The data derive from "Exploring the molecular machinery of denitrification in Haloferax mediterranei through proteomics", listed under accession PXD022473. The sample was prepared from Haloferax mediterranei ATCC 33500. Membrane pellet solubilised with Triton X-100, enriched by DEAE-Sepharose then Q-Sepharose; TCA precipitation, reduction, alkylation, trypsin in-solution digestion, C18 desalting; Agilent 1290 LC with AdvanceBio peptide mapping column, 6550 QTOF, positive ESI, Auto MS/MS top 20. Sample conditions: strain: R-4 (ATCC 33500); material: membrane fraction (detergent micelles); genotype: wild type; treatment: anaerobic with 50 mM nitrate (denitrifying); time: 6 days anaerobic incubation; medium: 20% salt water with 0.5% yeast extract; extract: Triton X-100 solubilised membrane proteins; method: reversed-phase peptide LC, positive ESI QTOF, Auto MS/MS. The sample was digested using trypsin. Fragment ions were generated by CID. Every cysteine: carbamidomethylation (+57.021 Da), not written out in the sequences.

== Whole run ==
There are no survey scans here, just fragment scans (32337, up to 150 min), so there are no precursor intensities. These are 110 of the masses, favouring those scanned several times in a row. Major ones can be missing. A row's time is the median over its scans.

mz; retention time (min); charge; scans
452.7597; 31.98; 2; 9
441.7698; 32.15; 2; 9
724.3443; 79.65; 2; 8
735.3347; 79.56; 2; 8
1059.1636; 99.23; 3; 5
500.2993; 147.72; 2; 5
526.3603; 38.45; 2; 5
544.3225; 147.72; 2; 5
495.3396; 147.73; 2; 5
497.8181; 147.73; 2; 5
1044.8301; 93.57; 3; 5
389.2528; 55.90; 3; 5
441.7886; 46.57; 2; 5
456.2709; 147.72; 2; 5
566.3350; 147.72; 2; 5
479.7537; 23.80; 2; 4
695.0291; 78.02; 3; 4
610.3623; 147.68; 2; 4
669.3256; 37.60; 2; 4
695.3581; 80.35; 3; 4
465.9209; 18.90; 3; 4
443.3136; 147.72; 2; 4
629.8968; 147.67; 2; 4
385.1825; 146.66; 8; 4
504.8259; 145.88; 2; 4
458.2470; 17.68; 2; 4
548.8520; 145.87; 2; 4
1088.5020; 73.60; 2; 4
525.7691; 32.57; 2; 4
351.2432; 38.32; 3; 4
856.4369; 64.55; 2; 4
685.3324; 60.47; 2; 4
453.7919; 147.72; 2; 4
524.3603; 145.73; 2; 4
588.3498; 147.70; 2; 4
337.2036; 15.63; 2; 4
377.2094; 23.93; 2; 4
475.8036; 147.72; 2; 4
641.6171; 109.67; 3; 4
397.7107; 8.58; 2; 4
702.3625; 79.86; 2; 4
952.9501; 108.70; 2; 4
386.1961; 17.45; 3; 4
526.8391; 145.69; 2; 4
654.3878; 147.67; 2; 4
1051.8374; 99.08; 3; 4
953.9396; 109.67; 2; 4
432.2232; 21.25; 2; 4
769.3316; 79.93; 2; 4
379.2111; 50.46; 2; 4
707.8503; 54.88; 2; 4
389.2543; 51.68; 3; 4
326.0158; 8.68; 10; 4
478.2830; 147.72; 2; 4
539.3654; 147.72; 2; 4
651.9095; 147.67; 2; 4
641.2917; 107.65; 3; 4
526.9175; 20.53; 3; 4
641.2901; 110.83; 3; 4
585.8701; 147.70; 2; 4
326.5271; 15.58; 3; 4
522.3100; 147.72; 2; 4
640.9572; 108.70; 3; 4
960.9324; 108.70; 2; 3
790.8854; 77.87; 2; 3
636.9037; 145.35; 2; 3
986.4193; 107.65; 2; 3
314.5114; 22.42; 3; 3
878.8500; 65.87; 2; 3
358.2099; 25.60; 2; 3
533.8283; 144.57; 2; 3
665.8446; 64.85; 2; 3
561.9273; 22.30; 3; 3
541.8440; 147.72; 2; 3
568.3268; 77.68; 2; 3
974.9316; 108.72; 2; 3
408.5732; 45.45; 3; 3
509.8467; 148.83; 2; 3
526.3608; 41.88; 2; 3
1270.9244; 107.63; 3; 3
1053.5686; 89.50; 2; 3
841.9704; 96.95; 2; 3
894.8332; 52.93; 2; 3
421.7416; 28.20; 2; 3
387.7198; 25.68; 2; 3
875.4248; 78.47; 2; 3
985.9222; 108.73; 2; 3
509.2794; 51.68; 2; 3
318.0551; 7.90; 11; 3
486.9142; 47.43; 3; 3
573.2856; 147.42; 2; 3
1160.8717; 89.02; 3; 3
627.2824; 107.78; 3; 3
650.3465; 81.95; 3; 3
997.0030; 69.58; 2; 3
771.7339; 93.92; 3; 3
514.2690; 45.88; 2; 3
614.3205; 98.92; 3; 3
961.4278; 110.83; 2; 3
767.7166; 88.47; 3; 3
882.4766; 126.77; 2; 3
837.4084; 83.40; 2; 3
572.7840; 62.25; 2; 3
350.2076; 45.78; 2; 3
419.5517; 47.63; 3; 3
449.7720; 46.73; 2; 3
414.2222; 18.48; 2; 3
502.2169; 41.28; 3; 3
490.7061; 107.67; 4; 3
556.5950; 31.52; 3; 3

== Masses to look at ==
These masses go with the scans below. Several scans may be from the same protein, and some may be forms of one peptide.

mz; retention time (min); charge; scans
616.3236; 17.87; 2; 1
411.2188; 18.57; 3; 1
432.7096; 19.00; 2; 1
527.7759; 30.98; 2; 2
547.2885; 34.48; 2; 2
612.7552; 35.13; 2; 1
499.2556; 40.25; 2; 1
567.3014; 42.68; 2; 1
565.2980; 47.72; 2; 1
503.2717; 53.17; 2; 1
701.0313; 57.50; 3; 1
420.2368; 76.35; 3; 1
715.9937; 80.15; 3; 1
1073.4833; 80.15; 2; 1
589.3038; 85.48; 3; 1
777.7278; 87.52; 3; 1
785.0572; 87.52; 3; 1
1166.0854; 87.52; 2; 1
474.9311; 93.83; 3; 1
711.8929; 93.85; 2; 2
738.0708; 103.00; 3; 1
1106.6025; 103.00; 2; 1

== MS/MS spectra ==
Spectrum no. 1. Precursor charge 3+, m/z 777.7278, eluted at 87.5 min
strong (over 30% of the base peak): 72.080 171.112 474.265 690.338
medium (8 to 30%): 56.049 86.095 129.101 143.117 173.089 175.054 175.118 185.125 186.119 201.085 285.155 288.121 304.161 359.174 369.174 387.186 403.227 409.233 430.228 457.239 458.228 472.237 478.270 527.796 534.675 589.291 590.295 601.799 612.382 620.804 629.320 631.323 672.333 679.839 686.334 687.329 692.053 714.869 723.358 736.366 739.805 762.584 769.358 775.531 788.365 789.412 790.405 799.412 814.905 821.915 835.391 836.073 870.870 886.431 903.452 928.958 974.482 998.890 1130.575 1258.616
Peak assignments: {"y1": 175.118, "y2": 304.161, "y3": 403.227, "y4": 474.265, "y5": 589.291, "y6": 690.338, "y7": 789.412, "y8": 903.452, "y9": 974.482, "y11": 1130.575, "b2": 171.112, "b4": 387.186, "b5": 458.228, "b7": 686.334, "b8": 799.412, "b13": 1258.616, "y4-NH3": 457.239, "y6-H2O": 672.333, "y8-NH3": 886.431, "y16-NH3(2+)": 814.905, "y18-NH3(2+)": 928.958, "b4-H2O": 369.174, "a2": 143.117, "a5": 430.228, "internal-AT": 173.089, "internal-EA": 201.085, "internal-VAN": 285.155, "V immonium": 72.080, "L/I immonium": 86.095}
Best match: AVSEAIDIATETGVANVTDAVER
Confidence in the match: confident, 99%
Not ruled out: n/a

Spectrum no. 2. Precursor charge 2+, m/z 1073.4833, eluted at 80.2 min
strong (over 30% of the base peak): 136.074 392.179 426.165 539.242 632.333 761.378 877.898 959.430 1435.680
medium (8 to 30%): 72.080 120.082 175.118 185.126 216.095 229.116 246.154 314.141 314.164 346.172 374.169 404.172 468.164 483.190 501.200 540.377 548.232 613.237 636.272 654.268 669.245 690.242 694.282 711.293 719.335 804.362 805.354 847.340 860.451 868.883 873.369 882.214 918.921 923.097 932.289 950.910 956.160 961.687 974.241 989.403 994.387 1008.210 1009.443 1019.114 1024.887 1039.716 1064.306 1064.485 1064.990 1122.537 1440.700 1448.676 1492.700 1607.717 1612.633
Peak assignments: {"y1": 175.118, "y2": 246.154, "y6": 632.333, "y7": 761.378, "y8": 860.451, "y10": 1122.537, "y13": 1435.680, "y14": 1492.700, "y15": 1607.717, "y15(2+)": 804.362, "y16(2+)": 877.898, "y17(2+)": 959.430, "b2": 229.116, "b3": 392.179, "b4": 539.242, "b5": 654.268, "b6": 711.293, "y16-H2O(2+)": 868.883, "y17-NH3(2+)": 950.910, "b3-H2O": 374.169, "b5-H2O": 636.272, "parent-H2O(2+)": 1064.485, "parent-NH3(2+)": 1064.990, "internal-AL": 185.126, "internal-YFD": 426.165, "V immonium": 72.080, "F immonium": 120.082, "Y immonium": 136.074}
Best match: EVYFDGPTDDFVESDALAR
Confidence in the match: confident, 99%
Not ruled out: n/a

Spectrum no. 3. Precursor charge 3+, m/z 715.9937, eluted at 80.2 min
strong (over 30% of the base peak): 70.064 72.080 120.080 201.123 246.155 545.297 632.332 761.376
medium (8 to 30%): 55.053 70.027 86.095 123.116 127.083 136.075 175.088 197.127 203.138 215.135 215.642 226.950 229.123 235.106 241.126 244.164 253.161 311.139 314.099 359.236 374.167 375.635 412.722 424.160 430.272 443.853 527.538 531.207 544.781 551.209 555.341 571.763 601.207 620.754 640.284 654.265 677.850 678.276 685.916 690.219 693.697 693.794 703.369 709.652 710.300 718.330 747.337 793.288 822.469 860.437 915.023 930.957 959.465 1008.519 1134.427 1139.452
Same neutral mass as scan 2, at another charge and at about the same time. Shared peaks include scan 2's b5, y2, y6, y7 and y8.
Peak assignments: {"y2": 246.155, "y3": 359.236, "y4": 430.272, "y4(2+)": 215.642, "y5": 545.297, "y6": 632.332, "y7": 761.376, "y8": 860.437, "y13(2+)": 718.330, "b5": 654.265, "b10": 1139.452, "y2-NH3": 229.123, "b3-H2O": 374.167, "a2": 201.123, "parent-NH3(3+)": 710.300, "P immonium": 70.064, "V immonium": 72.080, "L/I immonium": 86.095, "F immonium": 120.080, "Y immonium": 136.075}
Best match: EVYFDGPTDDFVESDALAR
Confidence in the match: confident, 99%
Not ruled out: n/a

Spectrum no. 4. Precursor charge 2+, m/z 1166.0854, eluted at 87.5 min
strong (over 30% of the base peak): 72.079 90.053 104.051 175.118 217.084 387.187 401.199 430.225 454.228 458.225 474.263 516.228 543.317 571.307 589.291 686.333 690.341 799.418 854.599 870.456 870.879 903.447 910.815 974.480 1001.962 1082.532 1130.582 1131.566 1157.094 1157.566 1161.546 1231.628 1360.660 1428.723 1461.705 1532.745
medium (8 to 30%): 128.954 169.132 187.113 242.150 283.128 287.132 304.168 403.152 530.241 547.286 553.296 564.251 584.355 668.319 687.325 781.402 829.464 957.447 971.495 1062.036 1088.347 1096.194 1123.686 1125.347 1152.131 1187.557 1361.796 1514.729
Same neutral mass as scan 1, in a different charge state and at about the same time. Shared peaks include scan 1's b8, y1, y4, y5, y6, y8, y9 and y11.
Peak assignments: {"y1": 175.118, "y4": 474.263, "y5": 589.291, "y6": 690.341, "y8": 903.447, "y9": 974.480, "y11": 1130.582, "y12": 1231.628, "y13": 1360.660, "y14": 1461.705, "y15": 1532.745, "b4": 387.187, "b5": 458.225, "b6": 571.307, "b7": 686.333, "b8": 799.418, "b9": 870.456, "b10": 971.495, "b15": 1428.723, "y2-NH3": 287.132, "y9-NH3": 957.447, "y15-H2O": 1514.729, "b6-H2O": 553.296, "b7-H2O": 668.319, "b8-H2O": 781.402, "b11-H2O": 1082.532, "a5": 430.225, "parent-H2O(2+)": 1157.094, "parent-NH3(2+)": 1157.566, "internal-SEAI": 401.199, "V immonium": 72.079}
Best match: AVSEAIDIATETGVANVTDAVER
Confidence in the match: confident, 99%
Not ruled out: n/a

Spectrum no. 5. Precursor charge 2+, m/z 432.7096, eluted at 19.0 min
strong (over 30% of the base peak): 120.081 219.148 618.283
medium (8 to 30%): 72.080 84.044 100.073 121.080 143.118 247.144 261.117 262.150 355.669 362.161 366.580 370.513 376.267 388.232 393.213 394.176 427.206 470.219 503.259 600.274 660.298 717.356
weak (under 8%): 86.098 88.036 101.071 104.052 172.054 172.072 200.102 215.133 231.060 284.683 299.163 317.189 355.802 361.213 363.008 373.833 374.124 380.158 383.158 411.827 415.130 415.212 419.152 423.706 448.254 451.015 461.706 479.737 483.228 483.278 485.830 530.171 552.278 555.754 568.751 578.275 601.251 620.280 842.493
Peak assignments: {"y3": 317.189, "y4": 388.232, "y5": 503.259, "y6": 618.283, "y7": 717.356, "b2": 247.144, "y6-H2O": 600.274, "b6-H2O": 601.251, "a2": 219.148, "parent-H2O(2+)": 423.706, "internal-DD": 231.060, "V immonium": 72.080, "F immonium": 120.081}
Best match: FVDDAAAR
Confidence in the match: probable, 90%
Not ruled out: n/a

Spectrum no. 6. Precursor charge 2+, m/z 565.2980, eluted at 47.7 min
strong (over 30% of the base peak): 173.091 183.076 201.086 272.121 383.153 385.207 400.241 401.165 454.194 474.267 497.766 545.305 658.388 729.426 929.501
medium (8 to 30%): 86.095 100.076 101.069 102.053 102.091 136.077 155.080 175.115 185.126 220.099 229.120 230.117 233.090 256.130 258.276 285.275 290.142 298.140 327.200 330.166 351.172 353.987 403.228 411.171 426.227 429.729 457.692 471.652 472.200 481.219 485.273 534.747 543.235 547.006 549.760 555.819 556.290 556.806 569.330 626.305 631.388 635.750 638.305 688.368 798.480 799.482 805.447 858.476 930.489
Peak assignments: {"y2": 290.142, "y3": 403.228, "y4": 474.267, "y5": 545.305, "y6": 658.388, "y7": 729.426, "y8": 858.476, "y8(2+)": 429.729, "y9": 929.501, "b2": 201.086, "b3": 272.121, "b4": 401.165, "b5": 472.200, "b2-H2O": 183.076, "b4-H2O": 383.153, "b5-H2O": 454.194, "b7-H2O": 638.305, "a1": 102.053, "a2": 173.091, "parent-H2O(2+)": 556.290, "internal-AI": 185.126, "internal-AIAA": 327.200, "internal-AEAI": 385.207, "L/I immonium": 86.095}
Best match: EAAEAIAALDR
Confidence in the match: confident, 99%
Not ruled out: n/a

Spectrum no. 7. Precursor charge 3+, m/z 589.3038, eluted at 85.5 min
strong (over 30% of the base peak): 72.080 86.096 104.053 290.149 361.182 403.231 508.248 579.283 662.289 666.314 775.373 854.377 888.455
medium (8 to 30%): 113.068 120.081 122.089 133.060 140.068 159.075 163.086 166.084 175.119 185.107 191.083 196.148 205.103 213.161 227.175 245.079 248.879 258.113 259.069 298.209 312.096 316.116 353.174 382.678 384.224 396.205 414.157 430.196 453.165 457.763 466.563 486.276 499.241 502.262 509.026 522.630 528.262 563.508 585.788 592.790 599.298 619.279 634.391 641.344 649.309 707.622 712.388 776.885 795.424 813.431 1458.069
Peak assignments: {"y1": 175.119, "y2": 290.149, "y3": 361.182, "y4": 508.248, "y5": 579.283, "y6": 666.314, "y8": 854.377, "b2": 213.161, "b5": 528.262, "b6": 641.344, "b7": 712.388, "b8": 813.431, "b8-H2O": 795.424, "internal-SA": 159.075, "V immonium": 72.080, "L/I immonium": 86.096, "M immonium": 104.053, "F immonium": 120.081}
Best match: IVDEALATVGMSAFADR
Confidence in the match: probable, 90%
Not ruled out: n/a

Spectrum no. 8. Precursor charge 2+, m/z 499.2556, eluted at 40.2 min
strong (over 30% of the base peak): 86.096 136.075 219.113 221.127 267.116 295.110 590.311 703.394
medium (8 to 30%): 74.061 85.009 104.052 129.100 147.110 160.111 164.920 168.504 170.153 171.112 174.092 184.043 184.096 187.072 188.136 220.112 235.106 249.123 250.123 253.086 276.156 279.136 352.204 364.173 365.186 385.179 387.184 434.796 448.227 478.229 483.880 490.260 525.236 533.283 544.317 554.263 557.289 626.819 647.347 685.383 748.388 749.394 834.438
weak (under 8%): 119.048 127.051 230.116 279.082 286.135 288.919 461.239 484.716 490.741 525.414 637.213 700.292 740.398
Peak assignments: {"y2": 276.156, "y5": 533.283, "y6": 590.311, "y7": 703.394, "y7(2+)": 352.204, "y8": 834.438, "b2": 295.110, "y1-H2O": 129.100, "y7-H2O": 685.383, "a2": 267.116, "parent-NH3(2+)": 490.741, "internal-LG": 171.112, "internal-SVAE": 387.184, "L/I immonium": 86.096, "M immonium": 104.052, "Y immonium": 136.075}
Best match: YMLGSVAEK
Confidence in the match: confident, 99%
Not ruled out: n/a

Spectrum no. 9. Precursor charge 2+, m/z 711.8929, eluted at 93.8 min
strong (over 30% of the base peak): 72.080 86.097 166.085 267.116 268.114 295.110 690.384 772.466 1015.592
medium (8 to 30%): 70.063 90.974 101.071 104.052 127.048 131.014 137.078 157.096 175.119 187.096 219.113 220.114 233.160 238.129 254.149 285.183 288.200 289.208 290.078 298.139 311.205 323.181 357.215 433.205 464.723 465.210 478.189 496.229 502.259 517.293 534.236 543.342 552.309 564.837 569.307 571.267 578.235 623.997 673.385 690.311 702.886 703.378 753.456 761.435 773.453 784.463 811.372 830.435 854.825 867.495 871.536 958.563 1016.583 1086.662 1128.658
Against scan 8, the neutral mass is about 425.27 Da heavier. Recurring here: scan 8's b2. Moved by the same mass, divided by the ion's charge: that scan's y5 to 958.563 (y8 here), y6 to 1015.592 (y9 here), y7 to 1128.658 (y10 here), y7(2+) to 564.837 (y10(2+) here).
Peak assignments: {"y1": 175.119, "y2": 288.200, "y6": 772.466, "y7": 871.536, "y8": 958.563, "y9": 1015.592, "y10": 1128.658, "y10(2+)": 564.837, "b2": 295.110, "b4": 465.210, "b5-H2O": 534.236, "a2": 267.116, "parent-H2O(2+)": 702.886, "parent-NH3(2+)": 703.378, "V immonium": 72.080, "L/I immonium": 86.097, "M immonium": 104.052}
Best match: YMLGSVAEK(+43.01)LLR
Confidence in the match: likely, 80%
Not ruled out: anything else (unlikely, 20%)

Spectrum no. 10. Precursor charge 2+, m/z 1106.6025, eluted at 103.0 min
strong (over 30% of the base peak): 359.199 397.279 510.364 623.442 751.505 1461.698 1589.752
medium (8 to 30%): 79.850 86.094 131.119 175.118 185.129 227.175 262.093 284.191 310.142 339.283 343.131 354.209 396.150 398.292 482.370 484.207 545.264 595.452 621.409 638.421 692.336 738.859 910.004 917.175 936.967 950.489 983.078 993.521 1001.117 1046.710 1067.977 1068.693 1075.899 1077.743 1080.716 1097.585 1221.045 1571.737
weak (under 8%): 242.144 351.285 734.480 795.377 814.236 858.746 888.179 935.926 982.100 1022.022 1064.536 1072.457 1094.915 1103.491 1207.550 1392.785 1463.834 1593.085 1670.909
Peak assignments: {"y1": 175.118, "y3": 359.199, "y5": 545.264, "y6": 692.336, "y14": 1461.698, "y15": 1589.752, "y15(2+)": 795.377, "y18(2+)": 936.967, "y19(2+)": 993.521, "b2": 227.175, "b4": 397.279, "b5": 510.364, "b6": 623.442, "b7": 751.505, "y15-H2O": 1571.737, "b7-NH3": 734.480, "a5": 482.370, "a6": 595.452, "parent-H2O(2+)": 1097.585, "L/I immonium": 86.094}
Best match: LILGLLQPDTGSAQLFGEPSR
Confidence in the match: confident, 99%
Not ruled out: n/a

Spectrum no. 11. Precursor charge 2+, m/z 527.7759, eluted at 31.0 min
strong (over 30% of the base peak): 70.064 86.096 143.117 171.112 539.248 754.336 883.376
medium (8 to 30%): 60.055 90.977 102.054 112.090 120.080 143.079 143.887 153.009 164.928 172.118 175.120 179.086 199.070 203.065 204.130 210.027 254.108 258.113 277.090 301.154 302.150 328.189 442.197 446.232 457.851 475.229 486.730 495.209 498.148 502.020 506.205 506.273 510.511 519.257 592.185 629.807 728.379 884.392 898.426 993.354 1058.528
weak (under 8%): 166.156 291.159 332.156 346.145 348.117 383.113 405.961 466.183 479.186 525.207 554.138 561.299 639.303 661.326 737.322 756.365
Peak assignments: -
Best match: unknown

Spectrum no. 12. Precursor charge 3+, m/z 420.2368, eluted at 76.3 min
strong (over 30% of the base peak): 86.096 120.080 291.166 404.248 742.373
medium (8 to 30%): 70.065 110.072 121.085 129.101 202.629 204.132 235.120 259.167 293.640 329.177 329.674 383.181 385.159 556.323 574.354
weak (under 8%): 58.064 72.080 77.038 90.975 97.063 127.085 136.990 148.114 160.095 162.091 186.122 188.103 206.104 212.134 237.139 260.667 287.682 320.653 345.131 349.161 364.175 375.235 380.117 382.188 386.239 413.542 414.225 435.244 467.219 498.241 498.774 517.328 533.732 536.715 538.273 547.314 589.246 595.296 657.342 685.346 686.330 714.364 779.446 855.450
Peak assignments: {"y2": 204.132, "y3": 291.166, "y4": 404.248, "y4(2+)": 202.629, "y5": 517.328, "y5(2+)": 259.167, "y6": 574.354, "y6(2+)": 287.682, "y11(2+)": 556.323, "b3": 382.188, "b5": 538.273, "b6": 685.346, "b7": 742.373, "b8": 855.450, "y1-H2O": 129.101, "y2-H2O": 186.122, "y4-H2O": 386.239, "y11-H2O(2+)": 547.314, "b3-H2O": 364.175, "parent-H2O(3+)": 414.225, "internal-PH": 235.120, "internal-PHVGFG": 595.296, "P immonium": 70.065, "V immonium": 72.080, "L/I immonium": 86.096, "H immonium": 110.072, "F immonium": 120.080, "F immonium iso1": 121.085}
Best match: FPHVGFGILSGK
Confidence in the match: confident, 99%
Not ruled out: n/a

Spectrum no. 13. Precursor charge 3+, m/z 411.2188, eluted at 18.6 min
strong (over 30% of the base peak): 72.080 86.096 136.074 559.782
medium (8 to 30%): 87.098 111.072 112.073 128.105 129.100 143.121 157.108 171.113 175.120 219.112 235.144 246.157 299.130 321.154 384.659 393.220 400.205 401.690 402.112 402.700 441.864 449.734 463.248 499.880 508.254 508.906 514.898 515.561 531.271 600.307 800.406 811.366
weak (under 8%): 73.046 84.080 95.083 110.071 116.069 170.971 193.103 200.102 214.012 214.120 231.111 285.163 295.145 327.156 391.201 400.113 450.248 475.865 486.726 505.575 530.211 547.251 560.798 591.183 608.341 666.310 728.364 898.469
Peak assignments: {"y5": 463.248, "y6": 600.307, "y7": 728.364, "y8(2+)": 400.205, "y9": 898.469, "y9(2+)": 449.734, "y10(2+)": 531.271, "y11(2+)": 559.782, "b2": 171.113, "y1-H2O": 129.100, "y8-H2O(2+)": 391.201, "internal-AQ": 200.102, "V immonium": 72.080, "K-NH3 immonium": 84.080, "L/I immonium": 86.096, "H immonium": 110.071, "Y immonium": 136.074, "L/I immonium iso1": 87.098}
Best match: IGYVAQHASASK
Confidence in the match: confident, 99%
Not ruled out: n/a

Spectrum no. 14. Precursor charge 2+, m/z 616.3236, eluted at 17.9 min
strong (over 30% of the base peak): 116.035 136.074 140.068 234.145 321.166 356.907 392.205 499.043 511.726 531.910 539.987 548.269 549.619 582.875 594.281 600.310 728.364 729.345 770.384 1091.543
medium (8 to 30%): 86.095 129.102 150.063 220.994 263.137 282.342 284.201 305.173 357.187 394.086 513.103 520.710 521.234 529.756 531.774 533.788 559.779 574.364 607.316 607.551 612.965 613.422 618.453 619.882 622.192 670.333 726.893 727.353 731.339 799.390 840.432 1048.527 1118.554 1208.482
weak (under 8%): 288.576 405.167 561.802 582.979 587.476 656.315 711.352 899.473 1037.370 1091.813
Same neutral mass as scan 13, at another charge. Shared peaks include scan 13's y6, y7 and y11(2+).
Peak assignments: {"y2": 234.145, "y6": 600.310, "y7": 728.364, "y11": 1118.554, "y11(2+)": 559.779, "b8": 840.432, "y1-H2O": 129.102, "parent-H2O(2+)": 607.316, "L/I immonium": 86.095, "Y immonium": 136.074}
Best match: IGYVAQHASASK
Confidence in the match: confident, 99%
Not ruled out: n/a

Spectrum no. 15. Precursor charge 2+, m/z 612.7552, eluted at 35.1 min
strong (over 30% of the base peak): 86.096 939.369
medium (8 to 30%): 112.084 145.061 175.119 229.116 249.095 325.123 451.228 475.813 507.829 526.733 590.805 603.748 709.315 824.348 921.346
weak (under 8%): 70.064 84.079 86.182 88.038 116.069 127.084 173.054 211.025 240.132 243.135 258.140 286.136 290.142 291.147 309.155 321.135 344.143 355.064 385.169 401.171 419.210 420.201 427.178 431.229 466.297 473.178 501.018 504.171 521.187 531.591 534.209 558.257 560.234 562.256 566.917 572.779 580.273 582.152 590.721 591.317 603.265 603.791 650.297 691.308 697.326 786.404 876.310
Peak assignments: {"y1": 175.119, "y3": 451.228, "y4": 580.273, "y5": 709.315, "y6": 824.348, "y7": 939.369, "y8(2+)": 526.733, "b2": 173.054, "b3": 286.136, "b4": 401.171, "b8": 921.346, "y4-H2O": 562.256, "y5-H2O": 691.308, "a2": 145.061, "a3": 258.140, "parent-H2O(2+)": 603.748, "internal-DI": 229.116, "internal-DID": 344.143, "internal-DEEF": 521.187, "L/I immonium": 86.096, "D immonium": 88.038}
Best match: GDIDDEEFER
Confidence in the match: confident, 99%
Not ruled out: n/a

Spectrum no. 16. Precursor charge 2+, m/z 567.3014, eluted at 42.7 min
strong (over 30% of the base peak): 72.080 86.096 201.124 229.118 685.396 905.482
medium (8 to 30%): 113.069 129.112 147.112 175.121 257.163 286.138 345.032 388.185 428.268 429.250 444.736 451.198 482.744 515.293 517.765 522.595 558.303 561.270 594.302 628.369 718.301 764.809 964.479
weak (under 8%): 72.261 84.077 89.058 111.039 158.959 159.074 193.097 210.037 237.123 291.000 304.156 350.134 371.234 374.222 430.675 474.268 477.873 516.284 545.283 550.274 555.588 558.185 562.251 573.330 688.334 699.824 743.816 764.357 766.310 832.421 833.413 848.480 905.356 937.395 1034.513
Peak assignments: {"y1": 175.121, "y3": 371.234, "y5": 515.293, "y6": 628.369, "y7": 685.396, "y9": 905.482, "y10": 1034.513, "y10(2+)": 517.765, "b2": 229.118, "b3": 286.138, "y2-NH3": 257.163, "y9-NH3(2+)": 444.736, "b7-H2O": 688.334, "a2": 201.124, "internal-EGY": 350.134, "V immonium": 72.080, "L/I immonium": 86.096, "R immonium": 129.112}
Best match: VEGYGLSGPVR
Confidence in the match: confident, 99%
Not ruled out: n/a

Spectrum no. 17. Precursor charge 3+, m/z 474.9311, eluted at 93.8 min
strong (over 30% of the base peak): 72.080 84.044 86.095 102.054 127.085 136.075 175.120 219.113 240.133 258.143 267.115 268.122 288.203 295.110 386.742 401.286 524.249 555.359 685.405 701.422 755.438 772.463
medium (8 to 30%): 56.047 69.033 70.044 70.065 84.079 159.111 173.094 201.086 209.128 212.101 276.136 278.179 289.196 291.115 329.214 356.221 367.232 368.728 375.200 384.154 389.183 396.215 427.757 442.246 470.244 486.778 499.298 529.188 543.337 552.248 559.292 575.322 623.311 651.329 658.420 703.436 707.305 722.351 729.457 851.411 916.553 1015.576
Relative to scan 8, this peptide measures about 425.27 Da heavier. The peaks in common include that scan's b2. Shifted by that mass: that scan's y2 to 701.422 (y5 here), y6 to 1015.576 (y9 here).
Peak assignments: {"y1": 175.120, "y2": 288.203, "y3": 401.286, "y5": 701.422, "y6": 772.463, "y6(2+)": 386.742, "y9": 1015.576, "b2": 295.110, "b5": 552.248, "b6": 651.329, "b7": 722.351, "b8": 851.411, "y4-NH3": 555.359, "y4-NH3(2+)": 278.179, "y6-NH3": 755.438, "y7-NH3(2+)": 427.757, "y9-H2O(2+)": 499.298, "b10-H2O(2+)": 559.292, "a2": 267.115, "a5": 524.249, "internal-AE": 201.086, "internal-LGS-H2O": 240.133, "internal-LGS": 258.143, "internal-MLGS": 389.183, "V immonium": 72.080, "E-H2O immonium": 84.044, "L/I immonium": 86.095, "E immonium": 102.054, "Y immonium": 136.075}
Best match: YMLGSVAEK(+43.01)LLR
Confidence in the match: probable, 90%
Not ruled out: n/a

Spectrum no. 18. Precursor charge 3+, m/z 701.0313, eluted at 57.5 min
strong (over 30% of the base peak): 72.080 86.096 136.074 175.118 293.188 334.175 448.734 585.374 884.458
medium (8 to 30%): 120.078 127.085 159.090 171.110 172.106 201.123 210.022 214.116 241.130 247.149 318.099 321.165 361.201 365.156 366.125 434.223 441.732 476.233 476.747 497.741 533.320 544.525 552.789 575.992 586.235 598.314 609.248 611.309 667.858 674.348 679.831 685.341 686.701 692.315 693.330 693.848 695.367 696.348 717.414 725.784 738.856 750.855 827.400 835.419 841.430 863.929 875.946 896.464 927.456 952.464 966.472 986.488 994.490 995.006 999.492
Peak assignments: -
Best match: not identified

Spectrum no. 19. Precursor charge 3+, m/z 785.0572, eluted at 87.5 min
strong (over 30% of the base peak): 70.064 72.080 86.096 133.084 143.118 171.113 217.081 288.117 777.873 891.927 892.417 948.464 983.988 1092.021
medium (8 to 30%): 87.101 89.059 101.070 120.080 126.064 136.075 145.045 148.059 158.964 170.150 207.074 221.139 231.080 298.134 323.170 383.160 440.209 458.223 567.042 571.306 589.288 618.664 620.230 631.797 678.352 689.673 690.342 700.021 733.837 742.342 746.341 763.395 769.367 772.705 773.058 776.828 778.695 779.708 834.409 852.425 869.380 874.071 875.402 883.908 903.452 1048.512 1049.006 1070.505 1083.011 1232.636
Compared with scan 1, this peptide measures about 21.99 Da heavier. Shared peaks include scan 1's b2, b5, y5, y6 and y8.
Peak assignments: {"y5": 589.288, "y6": 690.342, "y8": 903.452, "y14(2+)": 742.342, "y15(2+)": 777.873, "y16(2+)": 834.409, "y17(2+)": 891.927, "y18(2+)": 948.464, "y19(2+)": 983.988, "y20(2+)": 1048.512, "y21(2+)": 1092.021, "b2": 171.113, "b5": 458.223, "b6": 571.306, "y14-NH3(2+)": 733.837, "y15-NH3(2+)": 769.367, "y21-H2O(2+)": 1083.011, "b5-H2O": 440.209, "a2": 143.118, "internal-SE": 217.081, "internal-SEA": 288.117, "V immonium": 72.080, "L/I immonium": 86.096, "y20(2+) iso1": 1049.006}
Best match: AVSEAIDIATETGVANVTDAVER with a sodium ion in place of a proton (+21.982 Da); the site is not settled
Confidence in the match: probable, 90%
Not ruled out: n/a

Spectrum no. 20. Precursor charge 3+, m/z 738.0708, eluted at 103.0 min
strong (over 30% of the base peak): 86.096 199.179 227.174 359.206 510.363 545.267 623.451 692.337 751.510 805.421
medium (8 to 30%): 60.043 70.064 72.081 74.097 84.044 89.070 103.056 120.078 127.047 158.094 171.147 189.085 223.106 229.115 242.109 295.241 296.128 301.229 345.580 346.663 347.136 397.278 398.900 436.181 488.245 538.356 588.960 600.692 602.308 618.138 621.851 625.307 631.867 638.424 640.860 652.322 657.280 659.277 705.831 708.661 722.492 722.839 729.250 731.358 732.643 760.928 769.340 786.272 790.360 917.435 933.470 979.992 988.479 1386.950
Same neutral mass as scan 10, in a different charge state and at about the same time. The peaks in common include scan 10's b2, b4, b5, b6, b7, y3, y5 and y6.
Peak assignments: {"y3": 359.206, "y4": 488.245, "y5": 545.267, "y6": 692.337, "y7": 805.421, "y8": 933.470, "y12(2+)": 625.307, "y14(2+)": 731.358, "b2": 227.174, "b4": 397.278, "b5": 510.363, "b6": 623.451, "b7": 751.510, "y1-NH3": 158.094, "y14-NH3(2+)": 722.839, "a2": 199.179, "S immonium": 60.043, "P immonium": 70.064, "E-H2O immonium": 84.044, "L/I immonium": 86.096}
Best match: LILGLLQPDTGSAQLFGEPSR
Confidence in the match: confident, 99%
Not ruled out: n/a

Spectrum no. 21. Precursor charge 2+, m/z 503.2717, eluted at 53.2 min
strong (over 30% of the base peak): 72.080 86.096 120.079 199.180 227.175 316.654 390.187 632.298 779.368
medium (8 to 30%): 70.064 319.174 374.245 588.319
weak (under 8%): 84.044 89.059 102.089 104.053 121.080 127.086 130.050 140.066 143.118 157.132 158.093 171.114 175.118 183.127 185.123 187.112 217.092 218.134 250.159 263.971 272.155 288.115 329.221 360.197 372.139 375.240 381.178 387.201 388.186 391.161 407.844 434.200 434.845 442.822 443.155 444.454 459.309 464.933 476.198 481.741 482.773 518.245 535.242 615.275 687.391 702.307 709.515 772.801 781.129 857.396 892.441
Peak assignments: {"y1": 175.118, "y3": 319.174, "y4": 434.200, "y5": 535.242, "y6": 632.298, "y6(2+)": 316.654, "y7": 779.368, "y7(2+)": 390.187, "y8": 892.441, "b2": 227.175, "b3": 374.245, "y1-NH3": 158.093, "y6-NH3": 615.275, "y7-H2O(2+)": 381.178, "a2": 199.180, "P immonium": 70.064, "L/I immonium": 86.096, "F immonium": 120.079}
Best match: LLFPTDGSR
Confidence in the match: confident, 99%
Not ruled out: n/a

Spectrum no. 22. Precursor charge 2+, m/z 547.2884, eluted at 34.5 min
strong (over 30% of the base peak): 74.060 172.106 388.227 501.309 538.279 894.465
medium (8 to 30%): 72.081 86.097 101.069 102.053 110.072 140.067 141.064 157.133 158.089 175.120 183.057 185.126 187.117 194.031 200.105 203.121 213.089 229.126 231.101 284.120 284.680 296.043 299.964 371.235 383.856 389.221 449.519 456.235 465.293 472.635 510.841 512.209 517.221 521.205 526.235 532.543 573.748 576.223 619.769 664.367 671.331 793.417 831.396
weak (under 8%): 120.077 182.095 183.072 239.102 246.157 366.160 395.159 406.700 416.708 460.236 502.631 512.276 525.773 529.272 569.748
Peak assignments: {"y1": 175.120, "y2": 246.157, "y4": 388.227, "y5": 501.309, "y6": 664.367, "y7": 793.417, "y8": 894.465, "b2": 200.105, "y2-NH3": 229.126, "b2-H2O": 182.095, "b3-NH3": 284.120, "b5-NH3": 576.223, "b8-NH3": 831.396, "a1": 101.069, "a2": 172.106, "parent-H2O(2+)": 538.279, "internal-LA-CO": 157.133, "internal-LA": 185.126, "T immonium": 74.060, "L/I immonium": 86.097}
Best match: QATEYLAAAR
Confidence in the match: confident, 99%
Not ruled out: n/a

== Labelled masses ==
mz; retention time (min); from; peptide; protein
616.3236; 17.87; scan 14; IGYVAQHASASK; znuC
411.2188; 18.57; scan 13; IGYVAQHASASK; znuC
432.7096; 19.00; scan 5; FVDDAAAR; uspA
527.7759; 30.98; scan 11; no label; -
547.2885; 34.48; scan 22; QATEYLAAAR; Sjogrens syndrome scleroderma autoantigen 1 (M0J4T6)
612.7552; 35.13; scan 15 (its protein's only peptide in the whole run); GDIDDEEFER; SHOCT domain-containing protein (I3R5U5) (rests on one peptide)
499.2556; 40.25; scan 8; YMLGSVAEK; uspA
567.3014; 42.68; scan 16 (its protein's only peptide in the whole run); VEGYGLSGPVR; Uncharacterized protein (I3R320) (rests on one peptide)
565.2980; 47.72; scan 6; EAAEAIAALDR; Sjogrens syndrome scleroderma autoantigen 1 (M0J4T6)
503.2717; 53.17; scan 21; LLFPTDGSR; uspA
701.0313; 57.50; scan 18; no label; -
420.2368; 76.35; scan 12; FPHVGFGILSGK; znuC
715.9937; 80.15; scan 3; EVYFDGPTDDFVESDALAR; znuC
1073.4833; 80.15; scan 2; EVYFDGPTDDFVESDALAR; znuC
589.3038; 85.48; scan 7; IVDEALATVGMSAFADR; znuC
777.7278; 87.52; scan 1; AVSEAIDIATETGVANVTDAVER; uspA
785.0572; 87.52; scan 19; AVSEAIDIATETGVANVTDAVER plus a sodium ion in place of a proton (+21.982 Da), site not determined; uspA
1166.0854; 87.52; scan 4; AVSEAIDIATETGVANVTDAVER; uspA
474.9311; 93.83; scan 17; YMLGSVAEK(+43.01)LLR; uspA
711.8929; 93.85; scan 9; YMLGSVAEK(+43.01)LLR (uncertain); uspA, if the peptide is right
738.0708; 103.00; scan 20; LILGLLQPDTGSAQLFGEPSR; znuC
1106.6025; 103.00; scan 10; LILGLLQPDTGSAQLFGEPSR; znuC

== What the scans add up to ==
- Scans 1, 4, 5, 8, 17, 19 and 21: 5 peptides of Universal stress protein (uspA, I3R6M7). These scans cover residues 5-13, 64-71, 211-233 and 266-277 of its 293 residues. Scan 9 may belong here too.
- Scans 2, 3, 7, 10, 12, 13, 14 and 20: 5 peptides of Cobalamin import ATP-binding protein BtuD (znuC, I3R776). These scans cover residues 71-91, 99-110, 125-136, 140-156 and 236-254 of its 266 residues.
- Scans 6 and 22: 2 peptides of Sjogrens syndrome scleroderma autoantigen 1 (C439_10410, M0J4T6). These scans cover residues 198-218 of its 218 residues.